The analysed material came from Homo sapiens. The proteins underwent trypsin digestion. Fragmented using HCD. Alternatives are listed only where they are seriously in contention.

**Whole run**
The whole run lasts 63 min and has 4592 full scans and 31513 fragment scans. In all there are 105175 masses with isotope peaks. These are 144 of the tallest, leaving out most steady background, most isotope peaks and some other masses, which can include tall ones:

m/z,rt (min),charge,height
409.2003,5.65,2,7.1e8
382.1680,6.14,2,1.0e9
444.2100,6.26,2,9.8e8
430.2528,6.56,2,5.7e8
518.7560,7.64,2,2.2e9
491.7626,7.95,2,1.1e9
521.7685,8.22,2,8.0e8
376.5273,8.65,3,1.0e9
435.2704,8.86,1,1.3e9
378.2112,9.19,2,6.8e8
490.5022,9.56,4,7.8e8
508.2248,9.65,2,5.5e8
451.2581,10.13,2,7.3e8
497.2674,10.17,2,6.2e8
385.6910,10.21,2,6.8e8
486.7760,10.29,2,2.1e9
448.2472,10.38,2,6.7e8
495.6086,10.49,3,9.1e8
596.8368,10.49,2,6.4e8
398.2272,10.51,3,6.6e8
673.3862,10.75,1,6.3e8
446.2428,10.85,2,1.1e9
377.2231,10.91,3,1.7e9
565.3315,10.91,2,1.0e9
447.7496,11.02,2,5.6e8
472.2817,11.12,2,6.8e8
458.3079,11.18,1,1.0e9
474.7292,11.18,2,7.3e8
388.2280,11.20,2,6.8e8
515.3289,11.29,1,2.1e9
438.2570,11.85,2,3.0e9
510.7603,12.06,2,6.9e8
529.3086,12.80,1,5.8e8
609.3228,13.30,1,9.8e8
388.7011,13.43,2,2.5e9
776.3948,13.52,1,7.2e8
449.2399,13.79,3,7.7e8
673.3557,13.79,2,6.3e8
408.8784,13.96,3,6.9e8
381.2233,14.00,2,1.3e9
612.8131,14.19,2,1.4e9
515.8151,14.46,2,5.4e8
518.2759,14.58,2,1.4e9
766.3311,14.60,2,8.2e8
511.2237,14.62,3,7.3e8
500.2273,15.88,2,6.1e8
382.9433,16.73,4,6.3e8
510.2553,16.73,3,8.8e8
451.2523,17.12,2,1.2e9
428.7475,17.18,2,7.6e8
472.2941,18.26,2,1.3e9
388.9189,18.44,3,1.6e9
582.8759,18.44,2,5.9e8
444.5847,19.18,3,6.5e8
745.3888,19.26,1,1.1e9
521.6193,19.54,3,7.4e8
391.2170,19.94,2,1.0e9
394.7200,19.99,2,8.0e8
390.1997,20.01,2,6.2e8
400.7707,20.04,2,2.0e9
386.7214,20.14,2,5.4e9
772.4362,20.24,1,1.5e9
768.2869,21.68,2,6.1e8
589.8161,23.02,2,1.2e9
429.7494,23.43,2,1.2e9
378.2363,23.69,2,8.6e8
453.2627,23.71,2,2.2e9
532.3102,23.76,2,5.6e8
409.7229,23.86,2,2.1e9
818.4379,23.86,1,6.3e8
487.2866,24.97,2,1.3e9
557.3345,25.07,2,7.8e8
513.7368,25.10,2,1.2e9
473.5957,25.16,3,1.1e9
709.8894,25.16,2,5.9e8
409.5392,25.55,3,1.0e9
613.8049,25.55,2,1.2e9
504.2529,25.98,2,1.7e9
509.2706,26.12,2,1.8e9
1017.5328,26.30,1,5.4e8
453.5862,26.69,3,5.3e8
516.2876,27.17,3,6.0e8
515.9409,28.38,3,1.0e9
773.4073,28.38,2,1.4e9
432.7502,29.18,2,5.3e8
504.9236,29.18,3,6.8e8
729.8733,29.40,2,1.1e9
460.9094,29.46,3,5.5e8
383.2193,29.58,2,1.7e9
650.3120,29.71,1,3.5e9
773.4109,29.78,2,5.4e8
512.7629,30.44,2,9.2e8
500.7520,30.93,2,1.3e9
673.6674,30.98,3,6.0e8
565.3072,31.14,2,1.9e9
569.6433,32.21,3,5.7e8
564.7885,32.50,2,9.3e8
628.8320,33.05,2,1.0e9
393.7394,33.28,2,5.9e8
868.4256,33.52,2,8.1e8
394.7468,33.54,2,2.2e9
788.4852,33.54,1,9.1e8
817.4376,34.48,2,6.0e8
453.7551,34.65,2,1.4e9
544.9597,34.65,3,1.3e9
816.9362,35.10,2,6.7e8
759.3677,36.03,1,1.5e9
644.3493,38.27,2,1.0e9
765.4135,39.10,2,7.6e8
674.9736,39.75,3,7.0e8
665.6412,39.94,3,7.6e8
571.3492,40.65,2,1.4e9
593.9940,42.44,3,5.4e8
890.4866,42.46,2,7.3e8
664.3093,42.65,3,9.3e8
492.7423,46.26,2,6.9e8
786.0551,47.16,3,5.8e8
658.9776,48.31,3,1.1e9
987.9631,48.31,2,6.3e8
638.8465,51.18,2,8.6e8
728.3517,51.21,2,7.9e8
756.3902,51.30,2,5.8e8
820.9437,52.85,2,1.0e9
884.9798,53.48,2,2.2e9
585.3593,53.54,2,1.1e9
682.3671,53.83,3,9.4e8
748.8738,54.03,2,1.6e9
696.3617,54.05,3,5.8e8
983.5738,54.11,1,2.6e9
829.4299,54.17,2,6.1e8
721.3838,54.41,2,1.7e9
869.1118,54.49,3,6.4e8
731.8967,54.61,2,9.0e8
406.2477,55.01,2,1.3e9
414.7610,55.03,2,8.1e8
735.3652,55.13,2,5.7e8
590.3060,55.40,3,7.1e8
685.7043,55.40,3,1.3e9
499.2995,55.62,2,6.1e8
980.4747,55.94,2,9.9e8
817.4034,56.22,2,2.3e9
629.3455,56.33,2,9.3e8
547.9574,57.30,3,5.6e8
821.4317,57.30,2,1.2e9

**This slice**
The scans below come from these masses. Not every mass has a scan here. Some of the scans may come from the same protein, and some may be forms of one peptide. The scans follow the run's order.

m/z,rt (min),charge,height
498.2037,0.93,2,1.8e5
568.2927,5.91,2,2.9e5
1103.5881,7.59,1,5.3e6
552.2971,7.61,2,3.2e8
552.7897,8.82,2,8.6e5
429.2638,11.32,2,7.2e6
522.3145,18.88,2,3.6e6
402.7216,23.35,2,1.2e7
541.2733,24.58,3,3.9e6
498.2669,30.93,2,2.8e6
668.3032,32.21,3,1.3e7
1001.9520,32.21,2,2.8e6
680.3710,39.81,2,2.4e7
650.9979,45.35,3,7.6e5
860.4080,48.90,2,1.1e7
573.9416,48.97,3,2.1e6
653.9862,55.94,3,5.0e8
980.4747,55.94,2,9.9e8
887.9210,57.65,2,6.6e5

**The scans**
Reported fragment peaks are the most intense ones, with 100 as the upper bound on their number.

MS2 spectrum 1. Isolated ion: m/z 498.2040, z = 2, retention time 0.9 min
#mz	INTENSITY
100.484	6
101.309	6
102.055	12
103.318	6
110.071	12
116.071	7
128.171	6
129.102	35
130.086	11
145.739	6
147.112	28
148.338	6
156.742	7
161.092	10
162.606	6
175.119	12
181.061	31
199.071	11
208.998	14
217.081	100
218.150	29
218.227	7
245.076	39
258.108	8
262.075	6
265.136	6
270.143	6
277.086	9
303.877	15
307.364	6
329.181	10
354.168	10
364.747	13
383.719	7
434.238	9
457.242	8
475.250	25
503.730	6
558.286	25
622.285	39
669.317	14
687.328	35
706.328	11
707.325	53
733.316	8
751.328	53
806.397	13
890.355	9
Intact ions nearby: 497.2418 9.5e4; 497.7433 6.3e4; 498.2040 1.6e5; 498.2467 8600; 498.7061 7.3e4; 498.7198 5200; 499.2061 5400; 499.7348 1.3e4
Interpreted peaks:
| m/z | ion |
|---|---|
| 147.11 | y1 +K |
| 218.15 | y2 +A |
| 475.25 | y4 +EQ |
| 622.29 | y5 +M(ox) |
| 751.33 | y6 +E |
| 245.08 | b2 +DE |
| 129.10 | y1-H2O |
| 130.09 | y1-NH3 |
| 329.18 | y3-NH3 |
| 457.24 | y4-H2O |
| 558.29 | y5-CH4SO |
| 687.33 | y6-CH4SO |
| 733.32 | y6-H2O |
| 217.08 | a2 |
| 258.11 | int EQ |
| 277.09 | int EM(ox) |
| 102.06 | immonium E |
First choice: DEEM(ox)EQAK
Probability: 99%
Other candidates: n/a
Protein: Myosin-6 (MYH6, P13533) (or a close relative)

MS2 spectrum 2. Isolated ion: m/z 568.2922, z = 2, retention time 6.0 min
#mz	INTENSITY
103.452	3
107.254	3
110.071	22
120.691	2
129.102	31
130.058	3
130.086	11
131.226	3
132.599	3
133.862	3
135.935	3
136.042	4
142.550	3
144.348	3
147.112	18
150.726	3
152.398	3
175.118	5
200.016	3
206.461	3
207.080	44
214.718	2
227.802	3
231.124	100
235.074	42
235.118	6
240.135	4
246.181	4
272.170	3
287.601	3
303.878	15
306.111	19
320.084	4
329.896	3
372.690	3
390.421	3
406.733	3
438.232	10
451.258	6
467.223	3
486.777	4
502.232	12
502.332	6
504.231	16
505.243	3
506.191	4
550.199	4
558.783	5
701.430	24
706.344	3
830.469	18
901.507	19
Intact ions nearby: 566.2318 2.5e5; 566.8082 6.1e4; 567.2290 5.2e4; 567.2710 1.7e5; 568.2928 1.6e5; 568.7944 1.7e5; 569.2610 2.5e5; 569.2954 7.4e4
Interpreted peaks:
| m/z | ion |
|---|---|
| 147.11 | y1 +K |
| 246.18 | y2 +V |
| 502.33 | y4 +KQ |
| 701.43 | y6 +AQ |
| 830.47 | y7 +E |
| 901.51 | y8 +A |
| 451.26 | y8(2+) |
| 486.78 | y9(2+) +A |
| 235.07 | b2 +M(diox)A |
| 306.11 | b3 +A |
| 506.19 | b5 +EA |
| 129.10 | y1-H2O |
| 130.09 | y1-NH3 |
| 406.73 | y7-H2O(2+) |
| 136.04 | a1 |
| 207.08 | a2 |
First choice: M(diox)AAEAQKQVK
Probability: 90%
Other candidates: n/a
Protein: Myosin-6 (MYH6, P13533) (or a close relative)

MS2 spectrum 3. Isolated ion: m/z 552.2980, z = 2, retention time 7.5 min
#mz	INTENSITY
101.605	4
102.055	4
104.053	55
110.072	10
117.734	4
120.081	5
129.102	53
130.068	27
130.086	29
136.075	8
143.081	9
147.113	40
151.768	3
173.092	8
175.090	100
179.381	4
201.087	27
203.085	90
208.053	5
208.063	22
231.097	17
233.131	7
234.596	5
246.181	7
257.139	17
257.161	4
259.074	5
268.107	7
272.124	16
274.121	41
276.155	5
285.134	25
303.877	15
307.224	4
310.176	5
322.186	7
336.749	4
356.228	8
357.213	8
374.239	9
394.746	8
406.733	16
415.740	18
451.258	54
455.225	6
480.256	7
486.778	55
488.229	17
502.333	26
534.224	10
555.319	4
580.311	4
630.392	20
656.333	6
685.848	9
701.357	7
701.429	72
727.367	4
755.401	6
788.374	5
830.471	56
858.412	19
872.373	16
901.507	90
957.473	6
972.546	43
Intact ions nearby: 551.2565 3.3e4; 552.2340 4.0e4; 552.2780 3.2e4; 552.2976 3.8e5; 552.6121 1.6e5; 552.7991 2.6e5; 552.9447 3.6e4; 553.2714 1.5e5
Relative to scan 2, the neutral mass is about 31.99 Da lighter. Recurring here: scan 2's y1, y2, y4, y6, y7, y8, y8(2+) and y9(2+). Shifted by that mass: scan 2's b2 to 203.09, b3 to 274.12.
Interpreted peaks:
| m/z | ion |
|---|---|
| 147.11 | y1 +K |
| 246.18 | y2 +V |
| 374.24 | y3 +Q |
| 502.33 | y4 +K |
| 630.39 | y5 +Q |
| 701.43 | y6 +A |
| 830.47 | y7 +E |
| 415.74 | y7(2+) |
| 901.51 | y8 +A |
| 451.26 | y8(2+) |
| 972.55 | y9 +A |
| 486.78 | y9(2+) |
| 203.09 | b2 +MA |
| 274.12 | b3 +A |
| 858.41 | b8 |
| 957.47 | b9 +V |
| 129.10 | y1-H2O |
| 130.09 | y1-NH3 |
| 356.23 | y3-H2O |
| 357.21 | y3-NH3 |
| 406.73 | y7-H2O(2+) |
| 175.09 | a2 |
| 143.08 | int AA |
| 173.09 | int AE-CO |
| 201.09 | int AE |
| 257.16 | int QK |
| 272.12 | int AAE |
| 102.06 | immonium E |
| 104.05 | immonium M |
First choice: MAAEAQKQVK
Probability: 99%
Other candidates: n/a
Protein: Myosin-6 (MYH6, P13533) (or a close relative)

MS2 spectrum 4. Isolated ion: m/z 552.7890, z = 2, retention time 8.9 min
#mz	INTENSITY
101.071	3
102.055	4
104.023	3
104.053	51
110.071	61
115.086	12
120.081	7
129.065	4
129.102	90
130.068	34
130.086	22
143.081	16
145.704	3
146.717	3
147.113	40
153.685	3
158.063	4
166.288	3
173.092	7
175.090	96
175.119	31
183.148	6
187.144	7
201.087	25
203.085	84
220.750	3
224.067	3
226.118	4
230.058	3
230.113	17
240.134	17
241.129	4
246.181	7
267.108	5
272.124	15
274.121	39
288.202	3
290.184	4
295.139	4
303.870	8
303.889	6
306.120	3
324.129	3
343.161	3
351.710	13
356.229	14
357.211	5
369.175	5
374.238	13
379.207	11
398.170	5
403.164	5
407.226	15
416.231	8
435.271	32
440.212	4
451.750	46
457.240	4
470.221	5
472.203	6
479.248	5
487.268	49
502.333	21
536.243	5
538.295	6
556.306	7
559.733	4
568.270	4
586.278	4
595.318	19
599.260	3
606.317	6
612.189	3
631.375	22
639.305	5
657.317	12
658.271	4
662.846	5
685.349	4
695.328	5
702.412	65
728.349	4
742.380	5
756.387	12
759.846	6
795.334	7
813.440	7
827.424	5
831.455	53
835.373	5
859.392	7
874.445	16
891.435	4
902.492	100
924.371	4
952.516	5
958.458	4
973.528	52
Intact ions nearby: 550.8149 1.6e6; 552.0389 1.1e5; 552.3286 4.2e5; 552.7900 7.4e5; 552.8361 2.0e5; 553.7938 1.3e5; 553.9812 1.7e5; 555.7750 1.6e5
Relative to scan 3, the neutral mass is about 0.98 Da heavier. Recurring here: scan 3's b2, b3, y1, y2, y3 and y4. Shifted by that mass: that scan's b8 to 859.39, b9 to 958.46, y5 to 631.38, y6 to 702.41, y7 to 831.46.
Interpreted peaks:
| m/z | ion |
|---|---|
| 147.11 | y1 +K |
| 246.18 | y2 +V |
| 374.24 | y3 +Q |
| 502.33 | y4 +K |
| 631.38 | y5 +Q(deam) |
| 702.41 | y6 +A |
| 351.71 | y6(2+) |
| 831.46 | y7 +E |
| 416.23 | y7(2+) |
| 902.49 | y8 +A |
| 451.75 | y8(2+) |
| 973.53 | y9 +A |
| 487.27 | y9(2+) |
| 203.09 | b2 +MA |
| 274.12 | b3 +A |
| 403.16 | b4 +E |
| 859.39 | b8 |
| 958.46 | b9 +V |
| 129.10 | y1-H2O |
| 130.09 | y1-NH3 |
| 356.23 | y3-H2O |
| 357.21 | y3-NH3 |
| 813.44 | y7-H2O |
| 407.23 | y7-H2O(2+) |
| 175.09 | a2 |
| 115.09 | int AA-CO |
| 143.08 | int AA |
| 173.09 | int AE-CO |
| 201.09 | int AE |
| 272.12 | int AAE |
| 343.16 | int AAEA |
| 457.24 | int AQ(deam)KQ |
| 101.07 | immonium Q |
| 102.06 | immonium E |
| 104.05 | immonium M |
First choice: MAAEAQ(deam)KQVK
Probability: 99%
Other candidates: n/a
Protein: Myosin-6 (MYH6, P13533) (or a close relative)

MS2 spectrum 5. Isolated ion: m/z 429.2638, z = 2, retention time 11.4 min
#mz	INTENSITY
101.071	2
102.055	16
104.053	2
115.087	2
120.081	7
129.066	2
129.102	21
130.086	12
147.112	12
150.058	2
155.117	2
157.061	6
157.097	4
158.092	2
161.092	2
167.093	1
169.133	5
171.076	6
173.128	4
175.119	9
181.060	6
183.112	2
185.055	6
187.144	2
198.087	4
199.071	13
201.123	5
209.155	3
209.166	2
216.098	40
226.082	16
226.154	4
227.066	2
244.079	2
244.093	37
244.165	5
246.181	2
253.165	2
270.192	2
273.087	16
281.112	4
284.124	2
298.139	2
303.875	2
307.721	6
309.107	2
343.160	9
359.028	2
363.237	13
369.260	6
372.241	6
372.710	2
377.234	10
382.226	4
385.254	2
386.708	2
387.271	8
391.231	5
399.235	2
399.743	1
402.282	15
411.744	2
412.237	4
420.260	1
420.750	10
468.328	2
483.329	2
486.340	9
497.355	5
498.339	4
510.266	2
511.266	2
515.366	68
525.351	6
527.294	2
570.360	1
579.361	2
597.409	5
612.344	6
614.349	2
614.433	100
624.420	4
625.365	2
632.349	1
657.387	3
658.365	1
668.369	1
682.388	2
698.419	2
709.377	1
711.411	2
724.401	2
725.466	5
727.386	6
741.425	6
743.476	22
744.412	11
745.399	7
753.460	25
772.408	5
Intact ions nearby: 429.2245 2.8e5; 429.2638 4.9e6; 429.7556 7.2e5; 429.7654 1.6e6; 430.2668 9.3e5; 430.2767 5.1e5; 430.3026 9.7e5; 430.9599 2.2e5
Interpreted peaks:
| m/z | ion |
|---|---|
| 147.11 | y1 +K |
| 246.18 | y2 +V |
| 402.28 | y3 +R |
| 515.37 | y4 +L |
| 614.43 | y5 +V |
| 307.72 | y5(2+) |
| 743.48 | y6 +E |
| 372.24 | y6(2+) |
| 244.09 | b2 +NE |
| 343.16 | b3 +V |
| 612.34 | b5 +LR |
| 711.41 | b6 +V |
| 129.10 | y1-H2O |
| 130.09 | y1-NH3 |
| 385.25 | y3-NH3 |
| 497.36 | y4-H2O |
| 498.34 | y4-NH3 |
| 597.41 | y5-NH3 |
| 725.47 | y6-H2O |
| 363.24 | y6-H2O(2+) |
| 226.08 | b2-H2O |
| 227.07 | b2-NH3 |
| 216.10 | a2 |
| 420.26 | p-H2O(2+) |
| 420.75 | p-NH3(2+) |
| 270.19 | int LR |
| 369.26 | int VLR |
| 468.33 | int VLRV |
| 102.06 | immonium E |
First choice: NEVLRVK
Probability: 99%
Other candidates: n/a
Protein: Myosin-6 (MYH6, P13533)

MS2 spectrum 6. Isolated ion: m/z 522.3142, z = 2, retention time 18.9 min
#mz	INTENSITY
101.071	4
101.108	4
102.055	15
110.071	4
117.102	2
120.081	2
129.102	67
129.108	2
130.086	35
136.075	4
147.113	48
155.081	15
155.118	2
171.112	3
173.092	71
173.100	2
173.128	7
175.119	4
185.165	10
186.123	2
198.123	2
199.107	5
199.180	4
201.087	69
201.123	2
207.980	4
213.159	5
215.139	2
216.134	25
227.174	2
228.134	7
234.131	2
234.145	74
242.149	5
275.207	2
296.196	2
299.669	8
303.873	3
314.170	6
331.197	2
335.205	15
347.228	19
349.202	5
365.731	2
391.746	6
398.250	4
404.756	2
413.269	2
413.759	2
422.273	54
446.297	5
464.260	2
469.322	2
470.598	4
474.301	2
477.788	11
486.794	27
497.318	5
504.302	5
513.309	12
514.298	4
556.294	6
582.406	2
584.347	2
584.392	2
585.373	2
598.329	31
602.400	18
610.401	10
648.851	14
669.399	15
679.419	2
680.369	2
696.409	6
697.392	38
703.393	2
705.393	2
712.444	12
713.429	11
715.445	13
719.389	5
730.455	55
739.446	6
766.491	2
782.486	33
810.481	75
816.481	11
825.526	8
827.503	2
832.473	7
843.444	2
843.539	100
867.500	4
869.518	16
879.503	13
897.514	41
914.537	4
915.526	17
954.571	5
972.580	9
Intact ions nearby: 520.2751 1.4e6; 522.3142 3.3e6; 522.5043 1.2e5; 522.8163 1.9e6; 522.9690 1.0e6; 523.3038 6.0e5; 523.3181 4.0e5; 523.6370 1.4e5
Interpreted peaks:
| m/z | ion |
|---|---|
| 147.11 | y1 +K |
| 234.15 | y2 +S |
| 347.23 | y3 +L |
| 446.30 | y4 +V |
| 602.40 | y5 +R |
| 730.46 | y6 +Q |
| 365.73 | y6(2+) |
| 843.54 | y7 +L |
| 422.27 | y7(2+) |
| 972.58 | y8 +E |
| 486.79 | y8(2+) |
| 201.09 | b2 +AE |
| 314.17 | b3 +L |
| 598.33 | b5 +QR |
| 299.67 | b5(2+) |
| 697.39 | b6 +V |
| 349.20 | b6(2+) |
| 810.48 | b7 +L |
| 897.51 | b8 +S |
| 129.10 | y1-H2O |
| 130.09 | y1-NH3 |
| 216.13 | y2-H2O |
| 215.14 | y4-NH3(2+) |
| 584.39 | y5-H2O |
| 585.37 | y5-NH3 |
| 712.44 | y6-H2O |
| 713.43 | y6-NH3 |
| 825.53 | y7-H2O |
| 413.27 | y7-H2O(2+) |
| 413.76 | y7-NH3(2+) |
| 954.57 | y8-H2O |
| 477.79 | y8-H2O(2+) |
| 680.37 | b6-NH3 |
| 879.50 | b8-H2O |
| 173.09 | a2 |
| 669.40 | a6 |
| 782.49 | a7 |
| 869.52 | a8 |
| 513.31 | p-H2O(2+) |
| 173.13 | int LS-CO |
| 185.17 | int VL-CO |
| 201.12 | int LS |
| 213.16 | int VL |
| 242.15 | int LQ |
| 398.25 | int LQR |
| 497.32 | int LQRV |
| 101.07 | immonium Q |
| 101.11 | immonium K |
| 102.06 | immonium E |
First choice: AELQRVLSK
Probability: 99%
Other candidates: n/a
Protein: Myosin-6 (MYH6, P13533) (or a close relative)

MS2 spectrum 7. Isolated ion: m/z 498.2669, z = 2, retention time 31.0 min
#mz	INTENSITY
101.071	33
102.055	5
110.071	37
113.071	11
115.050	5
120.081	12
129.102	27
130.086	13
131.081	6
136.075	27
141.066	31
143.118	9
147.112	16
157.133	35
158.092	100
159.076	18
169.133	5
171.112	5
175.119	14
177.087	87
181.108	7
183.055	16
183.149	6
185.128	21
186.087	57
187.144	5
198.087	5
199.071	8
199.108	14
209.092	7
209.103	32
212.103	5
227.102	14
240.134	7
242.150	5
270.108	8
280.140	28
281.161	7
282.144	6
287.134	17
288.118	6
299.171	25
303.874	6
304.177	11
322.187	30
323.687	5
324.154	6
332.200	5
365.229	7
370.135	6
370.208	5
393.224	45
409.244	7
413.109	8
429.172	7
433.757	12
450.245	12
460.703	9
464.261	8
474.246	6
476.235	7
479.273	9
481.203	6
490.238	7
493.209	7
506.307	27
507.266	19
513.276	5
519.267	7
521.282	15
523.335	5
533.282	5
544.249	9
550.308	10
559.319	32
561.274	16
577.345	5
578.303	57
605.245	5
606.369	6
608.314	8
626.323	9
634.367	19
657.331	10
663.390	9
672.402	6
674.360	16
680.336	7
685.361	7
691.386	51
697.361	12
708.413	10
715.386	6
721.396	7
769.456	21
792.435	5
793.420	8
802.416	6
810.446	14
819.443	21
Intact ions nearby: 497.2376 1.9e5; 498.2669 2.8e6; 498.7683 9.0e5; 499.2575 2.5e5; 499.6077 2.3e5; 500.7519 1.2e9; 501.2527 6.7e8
Interpreted peaks:
| m/z | ion |
|---|---|
| 177.09 | y2 +SA |
| 626.32 | y6 |
| 697.36 | y7 +A |
| 810.45 | y8 +L |
| 186.09 | b2 +NA |
| 299.17 | b3 +L |
| 370.21 | b4 +A |
| 507.27 | b5 +H |
| 578.30 | b6 +A |
| 691.39 | b7 +L |
| 819.44 | b8 +Q |
| 159.08 | y2-H2O |
| 287.13 | y3-H2O |
| 288.12 | y3-NH3 |
| 608.31 | y6-H2O |
| 680.34 | y7-NH3 |
| 792.44 | y8-H2O |
| 793.42 | y8-NH3 |
| 281.16 | b3-H2O |
| 282.14 | b3-NH3 |
| 490.24 | b5-NH3 |
| 561.27 | b6-NH3 |
| 674.36 | b7-NH3 |
| 802.42 | b8-NH3 |
| 158.09 | a2 |
| 479.27 | a5 |
| 550.31 | a6 |
| 663.39 | a7 |
| 157.13 | int AL-CO |
| 181.11 | int AH-CO |
| 185.13 | int AL |
| 209.10 | int AH |
| 242.15 | int LQ |
| 280.14 | int AHA |
| 322.19 | int LAH |
| 393.22 | int ALAH |
| 450.25 | int HALQ |
| 101.07 | immonium Q |
| 110.07 | immonium H |
First choice: NALAHALQSA
Probability: 99%
Other candidates: n/a
Protein: Myosin-6 (MYH6, P13533) (or a close relative)

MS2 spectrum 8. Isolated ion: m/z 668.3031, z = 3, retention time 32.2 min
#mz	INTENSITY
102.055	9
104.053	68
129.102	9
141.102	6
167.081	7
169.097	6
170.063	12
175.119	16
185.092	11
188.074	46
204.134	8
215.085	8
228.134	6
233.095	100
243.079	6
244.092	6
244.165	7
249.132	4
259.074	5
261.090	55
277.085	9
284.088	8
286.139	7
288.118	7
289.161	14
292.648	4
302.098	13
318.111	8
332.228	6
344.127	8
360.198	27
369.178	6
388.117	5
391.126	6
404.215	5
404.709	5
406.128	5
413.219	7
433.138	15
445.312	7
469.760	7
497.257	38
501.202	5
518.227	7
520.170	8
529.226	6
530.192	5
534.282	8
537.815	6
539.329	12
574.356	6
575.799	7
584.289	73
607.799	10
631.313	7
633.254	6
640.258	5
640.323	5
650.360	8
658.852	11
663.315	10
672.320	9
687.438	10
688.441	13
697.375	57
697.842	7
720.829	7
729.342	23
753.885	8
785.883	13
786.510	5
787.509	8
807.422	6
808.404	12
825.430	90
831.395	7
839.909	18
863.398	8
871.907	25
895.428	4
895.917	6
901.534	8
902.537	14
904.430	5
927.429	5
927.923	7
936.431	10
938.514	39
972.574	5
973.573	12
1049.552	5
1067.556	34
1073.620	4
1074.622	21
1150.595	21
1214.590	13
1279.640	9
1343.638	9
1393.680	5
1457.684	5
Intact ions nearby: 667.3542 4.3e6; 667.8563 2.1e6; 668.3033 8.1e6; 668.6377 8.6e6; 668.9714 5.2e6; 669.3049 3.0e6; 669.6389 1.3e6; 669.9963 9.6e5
Interpreted peaks:
| m/z | ion |
|---|---|
| 175.12 | y1 +R |
| 289.16 | y2 +N |
| 360.20 | y3 +A |
| 497.26 | y4 +H |
| 249.13 | y4(2+) |
| 584.29 | y5 +S |
| 292.65 | y5(2+) |
| 697.38 | y6 +L |
| 825.43 | y7 +Q |
| 413.22 | y7(2+) |
| 938.51 | y8 +I |
| 469.76 | y8(2+) |
| 1067.56 | y9 +E |
| 534.28 | y9(2+) |
| 1214.59 | y10 +M(ox) |
| 607.80 | y10(2+) |
| 1343.64 | y11 +E |
| 672.32 | y11(2+) |
| 1457.68 | y12 +N |
| 729.34 | y12(2+) |
| 785.88 | y13(2+) +L |
| 871.91 | y15(2+) +GD |
| 936.43 | y16(2+) +E |
| 261.09 | b2 +ME |
| 318.11 | b3 +G |
| 433.14 | b4 +D |
| 807.42 | y7-H2O |
| 808.40 | y7-NH3 |
| 404.22 | y7-H2O(2+) |
| 404.71 | y7-NH3(2+) |
| 1049.55 | y9-H2O |
| 1150.60 | y10-CH4SO |
| 575.80 | y10-CH4SO(2+) |
| 1279.64 | y11-CH4SO |
| 640.32 | y11-CH4SO(2+) |
| 663.32 | y11-H2O(2+) |
| 1393.68 | y12-CH4SO |
| 720.83 | y12-NH3(2+) |
| 753.89 | y13-CH4SO(2+) |
| 839.91 | y15-CH4SO(2+) |
| 863.40 | y15-NH3(2+) |
| 904.43 | y16-CH4SO(2+) |
| 927.43 | y16-H2O(2+) |
| 927.92 | y16-NH3(2+) |
| 243.08 | b2-H2O |
| 233.10 | a2 |
| 228.13 | int LN |
| 244.09 | int NE |
| 259.07 | int EM(ox)-H2O |
| 277.09 | int EM(ox) |
| 284.09 | int EGD-H2O |
| 286.14 | int GDL |
| 302.10 | int EGD |
| 388.12 | int EM(ox)E-H2O |
| 391.13 | int NEM(ox) |
| 406.13 | int EM(ox)E |
| 518.23 | int M(ox)EIQ |
| 520.17 | int NEM(ox)E |
| 102.06 | immonium E |
| 104.05 | immonium M |
First choice: MEGDLNEM(ox)EIQLSHANR
Probability: 99%
Other candidates: n/a
Protein: Myosin-6 (MYH6, P13533) (or a close relative)

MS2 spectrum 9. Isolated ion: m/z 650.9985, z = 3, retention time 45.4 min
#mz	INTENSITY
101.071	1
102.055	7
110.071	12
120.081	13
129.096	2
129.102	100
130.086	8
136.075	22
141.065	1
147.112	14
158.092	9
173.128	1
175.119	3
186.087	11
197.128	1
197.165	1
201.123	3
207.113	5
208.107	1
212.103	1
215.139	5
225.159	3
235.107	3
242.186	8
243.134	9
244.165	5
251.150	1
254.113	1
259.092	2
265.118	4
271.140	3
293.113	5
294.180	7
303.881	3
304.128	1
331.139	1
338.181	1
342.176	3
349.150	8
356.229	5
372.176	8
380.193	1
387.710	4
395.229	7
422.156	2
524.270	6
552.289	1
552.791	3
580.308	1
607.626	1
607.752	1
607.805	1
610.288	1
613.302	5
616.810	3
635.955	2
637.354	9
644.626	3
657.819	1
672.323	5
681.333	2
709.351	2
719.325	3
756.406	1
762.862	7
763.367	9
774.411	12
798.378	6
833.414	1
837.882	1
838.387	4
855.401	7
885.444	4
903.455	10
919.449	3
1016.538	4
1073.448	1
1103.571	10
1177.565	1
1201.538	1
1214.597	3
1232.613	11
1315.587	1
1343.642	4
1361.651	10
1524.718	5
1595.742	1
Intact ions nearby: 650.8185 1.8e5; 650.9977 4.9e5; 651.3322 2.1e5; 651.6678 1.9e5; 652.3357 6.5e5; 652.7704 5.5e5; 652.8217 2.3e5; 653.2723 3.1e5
Interpreted peaks:
| m/z | ion |
|---|---|
| 147.11 | y1 +K |
| 294.18 | y2 +F |
| 395.23 | y3 +T |
| 524.27 | y4 +E |
| 637.35 | y5 +L |
| 774.41 | y6 +H |
| 387.71 | y6(2+) |
| 903.46 | y7 +E |
| 1016.54 | y8 +L |
| 1103.57 | y9 +S |
| 552.29 | y9(2+) |
| 1232.61 | y10 +E |
| 616.81 | y10(2+) |
| 1361.65 | y11 +E |
| 681.33 | y11(2+) |
| 1524.72 | y12 +Y |
| 762.86 | y12(2+) |
| 1595.74 | y13 +A |
| 798.38 | y13(2+) |
| 855.40 | y14(2+) +N |
| 919.45 | y15(2+) +K |
| 613.30 | y15(3+) |
| 242.19 | b2 +LK |
| 356.23 | b3 +N |
| 1177.57 | b10 |
| 657.82 | b11(2+) +H |
| 129.10 | y1-H2O |
| 130.09 | y1-NH3 |
| 756.41 | y6-H2O |
| 885.44 | y7-H2O |
| 1214.60 | y10-H2O |
| 607.81 | y10-H2O(2+) |
| 1343.64 | y11-H2O |
| 672.32 | y11-H2O(2+) |
| 225.16 | b2-NH3 |
| 158.09 | int NA-CO |
| 173.13 | int SL-CO |
| 186.09 | int NA |
| 201.12 | int SL |
| 207.11 | int AY-CO |
| 215.14 | int LE-CO |
| 235.11 | int AY |
| 243.13 | int LE |
| 251.15 | int HL |
| 259.09 | int EE |
| 265.12 | int YE-CO |
| 293.11 | int YE |
| 349.15 | int NAY |
| 380.19 | int LEH |
| 422.16 | int YEE |
| 102.06 | immonium E |
| 110.07 | immonium H |
| 120.08 | immonium F |
| 136.08 | immonium Y |
| 763.37 | y12(2+) 13C |
First choice: LKNAYEESLEHLETFK
Probability: 99%
Other candidates: n/a
Protein: Myosin-6 (MYH6, P13533) (or a close relative)

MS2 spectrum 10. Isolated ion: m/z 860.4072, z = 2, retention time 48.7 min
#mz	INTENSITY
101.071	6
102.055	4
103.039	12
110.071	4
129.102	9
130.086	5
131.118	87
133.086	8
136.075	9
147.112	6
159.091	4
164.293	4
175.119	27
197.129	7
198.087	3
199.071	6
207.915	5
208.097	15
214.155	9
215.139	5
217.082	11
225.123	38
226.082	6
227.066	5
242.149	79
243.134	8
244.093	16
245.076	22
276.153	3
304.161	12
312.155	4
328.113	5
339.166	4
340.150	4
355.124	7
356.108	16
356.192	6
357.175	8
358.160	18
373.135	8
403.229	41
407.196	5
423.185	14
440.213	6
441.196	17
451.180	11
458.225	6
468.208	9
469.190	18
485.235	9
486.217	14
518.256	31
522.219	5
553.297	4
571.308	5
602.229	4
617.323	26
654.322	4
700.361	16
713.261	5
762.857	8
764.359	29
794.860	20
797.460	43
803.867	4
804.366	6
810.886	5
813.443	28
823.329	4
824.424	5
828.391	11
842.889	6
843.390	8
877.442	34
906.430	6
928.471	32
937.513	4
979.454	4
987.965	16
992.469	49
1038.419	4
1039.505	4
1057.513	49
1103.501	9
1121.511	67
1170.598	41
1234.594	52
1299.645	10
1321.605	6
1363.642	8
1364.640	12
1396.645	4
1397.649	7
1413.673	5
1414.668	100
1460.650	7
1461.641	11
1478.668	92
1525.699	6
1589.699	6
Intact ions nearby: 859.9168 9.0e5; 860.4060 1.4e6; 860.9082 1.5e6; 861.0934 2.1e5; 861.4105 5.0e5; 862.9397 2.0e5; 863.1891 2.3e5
Interpreted peaks:
| m/z | ion |
|---|---|
| 175.12 | y1 +R |
| 304.16 | y2 +E |
| 403.23 | y3 +V |
| 518.26 | y4 +D |
| 617.32 | y5 +V |
| 764.36 | y6 +M(ox) |
| 877.44 | y7 +L |
| 992.47 | y8 +D |
| 1121.51 | y9 +E |
| 1234.59 | y10 +I |
| 1363.64 | y11 +E |
| 1478.67 | y12 +N(deam) |
| 803.87 | y13(2+) +Q |
| 242.15 | b2 +LQ |
| 357.18 | b3 +N(deam) |
| 486.22 | b4 +E |
| 700.36 | y6-CH4SO |
| 813.44 | y7-CH4SO |
| 928.47 | y8-CH4SO |
| 1057.51 | y9-CH4SO |
| 1170.60 | y10-CH4SO |
| 1299.65 | y11-CH4SO |
| 1414.67 | y12-CH4SO |
| 1460.65 | y12-H2O |
| 1461.64 | y12-NH3 |
| 1589.70 | y13-NH3 |
| 794.86 | y13-H2O(2+) |
| 225.12 | b2-NH3 |
| 339.17 | b3-H2O |
| 340.15 | b3-NH3 |
| 468.21 | b4-H2O |
| 469.19 | b4-NH3 |
| 214.16 | a2 |
| 458.23 | a4 |
| 215.14 | int EI-CO |
| 217.08 | int N(deam)E-CO |
| 227.07 | int N(deam)E-H2O |
| 243.13 | int EI |
| 244.09 | int QN(deam) |
| 245.08 | int N(deam)E |
| 355.12 | int QN(deam)E-H2O |
| 358.16 | int N(deam)EI |
| 373.14 | int QN(deam)E |
| 101.07 | immonium Q |
| 102.06 | immonium E |
| 804.37 | y13(2+) 13C |
| 1364.64 | y11 13C |
First choice: LQN(deam)EIEDLM(ox)VDVER
Probability: 98%
Other candidates: n/a
Protein: Myosin-6 (MYH6, P13533) (or a close relative)

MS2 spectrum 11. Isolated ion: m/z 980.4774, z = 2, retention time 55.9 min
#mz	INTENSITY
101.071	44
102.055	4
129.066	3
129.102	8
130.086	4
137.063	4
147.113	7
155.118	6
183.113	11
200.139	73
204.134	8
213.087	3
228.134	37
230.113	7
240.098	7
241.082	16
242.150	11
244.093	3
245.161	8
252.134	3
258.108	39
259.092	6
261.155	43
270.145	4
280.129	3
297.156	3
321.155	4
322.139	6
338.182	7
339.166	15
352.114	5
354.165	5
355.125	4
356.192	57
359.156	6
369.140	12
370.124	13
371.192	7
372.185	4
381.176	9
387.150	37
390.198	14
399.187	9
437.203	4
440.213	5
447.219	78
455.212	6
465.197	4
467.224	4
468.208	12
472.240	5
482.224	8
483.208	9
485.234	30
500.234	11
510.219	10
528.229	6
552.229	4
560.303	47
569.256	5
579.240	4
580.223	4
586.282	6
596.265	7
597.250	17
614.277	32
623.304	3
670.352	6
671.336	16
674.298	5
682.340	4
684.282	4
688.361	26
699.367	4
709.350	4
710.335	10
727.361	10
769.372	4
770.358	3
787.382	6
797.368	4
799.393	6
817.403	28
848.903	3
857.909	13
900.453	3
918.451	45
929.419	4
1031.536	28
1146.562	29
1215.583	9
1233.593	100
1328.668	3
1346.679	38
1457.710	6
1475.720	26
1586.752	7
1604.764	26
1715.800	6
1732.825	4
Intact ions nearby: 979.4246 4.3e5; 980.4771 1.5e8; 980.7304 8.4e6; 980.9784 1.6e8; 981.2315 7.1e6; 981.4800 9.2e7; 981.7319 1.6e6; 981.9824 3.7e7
Interpreted peaks:
| m/z | ion |
|---|---|
| 147.11 | y1 +K |
| 204.13 | y2 +G |
| 261.16 | y3 +G |
| 390.20 | y4 +E |
| 447.22 | y5 +G |
| 560.30 | y6 +L |
| 688.36 | y7 +Q |
| 817.40 | y8 +E |
| 918.45 | y9 +T |
| 1031.54 | y10 +L |
| 1146.56 | y11 +D |
| 1233.59 | y12 +S |
| 1346.68 | y13 +I |
| 1475.72 | y14 +E |
| 1604.76 | y15 +E |
| 1732.83 | y16 +Q |
| 228.13 | b2 +NL |
| 356.19 | b3 +Q |
| 485.23 | b4 +E |
| 614.28 | b5 +E |
| 727.36 | b6 +I |
| 929.42 | b8 +SD |
| 129.10 | y1-H2O |
| 130.09 | y1-NH3 |
| 372.19 | y4-H2O |
| 670.35 | y7-H2O |
| 671.34 | y7-NH3 |
| 799.39 | y8-H2O |
| 1215.58 | y12-H2O |
| 1328.67 | y13-H2O |
| 1457.71 | y14-H2O |
| 1586.75 | y15-H2O |
| 1715.80 | y16-NH3 |
| 857.91 | y16-H2O(2+) |
| 338.18 | b3-H2O |
| 339.17 | b3-NH3 |
| 467.22 | b4-H2O |
| 468.21 | b4-NH3 |
| 596.27 | b5-H2O |
| 597.25 | b5-NH3 |
| 709.35 | b6-H2O |
| 710.34 | b6-NH3 |
| 797.37 | b7-NH3 |
| 200.14 | a2 |
| 586.28 | a5 |
| 699.37 | a6 |
| 230.11 | int QE-CO |
| 240.10 | int QE-H2O |
| 241.08 | int EE-H2O |
| 242.15 | int LQ |
| 244.09 | int GEG |
| 258.11 | int QE |
| 259.09 | int EE |
| 359.16 | int TEQ |
| 369.14 | int QEE-H2O |
| 371.19 | int LQE |
| 387.15 | int QEE |
| 472.24 | int LTEQ |
| 500.23 | int LQEE |
| 101.07 | immonium Q |
| 102.06 | immonium E |
First choice: NLQEEISDLTEQLGEGGK
Probability: 99%
Other candidates: n/a
Protein: Myosin-6 (MYH6, P13533)

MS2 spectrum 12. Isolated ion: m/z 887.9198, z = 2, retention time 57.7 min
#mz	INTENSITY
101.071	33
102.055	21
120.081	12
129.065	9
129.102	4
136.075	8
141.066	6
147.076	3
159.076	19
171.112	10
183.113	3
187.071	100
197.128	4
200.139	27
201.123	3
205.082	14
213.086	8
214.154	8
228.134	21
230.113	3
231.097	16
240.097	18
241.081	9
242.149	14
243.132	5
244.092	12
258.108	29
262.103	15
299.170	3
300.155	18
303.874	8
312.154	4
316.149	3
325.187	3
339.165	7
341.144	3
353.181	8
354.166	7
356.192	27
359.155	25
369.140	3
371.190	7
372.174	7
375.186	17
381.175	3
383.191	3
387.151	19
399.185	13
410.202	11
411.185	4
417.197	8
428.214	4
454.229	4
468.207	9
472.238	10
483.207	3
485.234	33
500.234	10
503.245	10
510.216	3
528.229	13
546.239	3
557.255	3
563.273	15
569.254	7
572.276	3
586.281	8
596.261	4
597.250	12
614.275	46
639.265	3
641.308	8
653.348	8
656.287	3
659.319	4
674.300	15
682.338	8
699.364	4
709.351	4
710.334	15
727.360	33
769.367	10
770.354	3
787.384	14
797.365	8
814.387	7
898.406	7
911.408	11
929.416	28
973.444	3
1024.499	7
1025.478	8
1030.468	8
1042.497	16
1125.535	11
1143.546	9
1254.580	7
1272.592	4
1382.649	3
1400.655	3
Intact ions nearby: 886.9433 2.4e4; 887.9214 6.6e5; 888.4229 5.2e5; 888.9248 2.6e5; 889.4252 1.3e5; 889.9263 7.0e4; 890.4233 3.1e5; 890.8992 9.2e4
Relative to scan 11, this peptide measures about 185.12 Da lighter. The peaks in common include that scan's b2, b3, b4, b5, b6 and b8. Shifted by that mass: that scan's y4 to 205.08 (y2 here), y5 to 262.10 (y3 here), y6 to 375.19 (y4 here), y7 to 503.25 (y5 here).
Interpreted peaks:
| m/z | ion |
|---|---|
| 205.08 | y2 +EG |
| 262.10 | y3 +G |
| 375.19 | y4 +L |
| 503.25 | y5 +Q |
| 228.13 | b2 +NL |
| 356.19 | b3 +Q |
| 485.23 | b4 +E |
| 614.28 | b5 +E |
| 727.36 | b6 +I |
| 814.39 | b7 +S |
| 929.42 | b8 +D |
| 1042.50 | b9 +L |
| 1143.55 | b10 +T |
| 1272.59 | b11 +E |
| 1400.66 | b12 +Q |
| 187.07 | y2-H2O |
| 244.09 | y3-H2O |
| 1030.47 | y10-H2O |
| 339.17 | b3-NH3 |
| 468.21 | b4-NH3 |
| 596.26 | b5-H2O |
| 597.25 | b5-NH3 |
| 709.35 | b6-H2O |
| 710.33 | b6-NH3 |
| 797.37 | b7-NH3 |
| 911.41 | b8-H2O |
| 1024.50 | b9-H2O |
| 1025.48 | b9-NH3 |
| 1125.54 | b10-H2O |
| 1254.58 | b11-H2O |
| 1382.65 | b12-H2O |
| 200.14 | a2 |
| 586.28 | a5 |
| 699.36 | a6 |
| 171.11 | int LG |
| 183.11 | int IS-H2O |
| 201.12 | int IS |
| 213.09 | int TE-H2O |
| 214.15 | int LQ-CO |
| 230.11 | int QE-CO |
| 231.10 | int TE |
| 240.10 | int QE-H2O |
| 242.15 | int LQ |
| 243.13 | int EI |
| 258.11 | int QE |
| 299.17 | int QLG |
| 300.16 | int LGE |
| 316.15 | int ISD |
| 341.14 | int TEQ-H2O |
| 353.18 | int LQE-H2O |
| 354.17 | int EEI-H2O |
| 359.16 | int TEQ |
| 369.14 | int QEE-H2O |
| 371.19 | int LQE |
| 372.17 | int EEI |
| 387.15 | int QEE |
| 417.20 | int SDLT |
| 428.21 | int EQLG |
| 472.24 | int LTEQ |
| 500.23 | int LQEE |
| 101.07 | immonium Q |
| 102.06 | immonium E |
First choice: NLQEEISDLTEQLGEG
Probability: 99%
Other candidates: n/a
Protein: Myosin-6 (MYH6, P13533)

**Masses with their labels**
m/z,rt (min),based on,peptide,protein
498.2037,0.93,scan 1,DEEM(ox)EQAK,MYH6 (or a close relative)
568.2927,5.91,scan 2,M(diox)AAEAQKQVK,MYH6 (or a close relative)
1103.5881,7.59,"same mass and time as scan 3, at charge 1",MAAEAQKQVK,MYH6 (or a close relative)
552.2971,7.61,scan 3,MAAEAQKQVK,MYH6 (or a close relative)
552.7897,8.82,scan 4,MAAEAQ(deam)KQVK,MYH6 (or a close relative)
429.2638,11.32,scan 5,NEVLRVK,MYH6
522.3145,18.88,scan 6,AELQRVLSK,MYH6 (or a close relative)
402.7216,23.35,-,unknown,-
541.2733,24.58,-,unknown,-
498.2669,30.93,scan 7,NALAHALQSA,MYH6 (or a close relative)
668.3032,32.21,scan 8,MEGDLNEM(ox)EIQLSHANR,MYH6 (or a close relative)
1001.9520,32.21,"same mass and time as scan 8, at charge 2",MEGDLNEM(ox)EIQLSHANR,MYH6 (or a close relative)
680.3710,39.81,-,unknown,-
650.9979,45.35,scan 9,LKNAYEESLEHLETFK,MYH6 (or a close relative)
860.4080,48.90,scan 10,LQN(deam)EIEDLM(ox)VDVER,MYH6 (or a close relative)
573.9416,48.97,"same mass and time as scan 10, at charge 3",LQN(deam)EIEDLM(ox)VDVER,MYH6 (or a close relative)
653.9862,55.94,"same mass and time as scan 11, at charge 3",NLQEEISDLTEQLGEGGK,MYH6
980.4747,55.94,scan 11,NLQEEISDLTEQLGEGGK,MYH6
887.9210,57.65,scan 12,NLQEEISDLTEQLGEG,MYH6

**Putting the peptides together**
- Scans 1, 2, 3, 4, 5, 6, 7, 8, 9, 10, 11 and 12: 10 peptides of Myosin-6 (MYH6, P13533). These scans cover residues 1329-1338, 1357-1365, 1423-1436, 1486-1501, 1506-1523, 1582-1589, 1611-1617 and 1620-1646 of its 1939 residues. 7 of the peptides could also come from a close relative.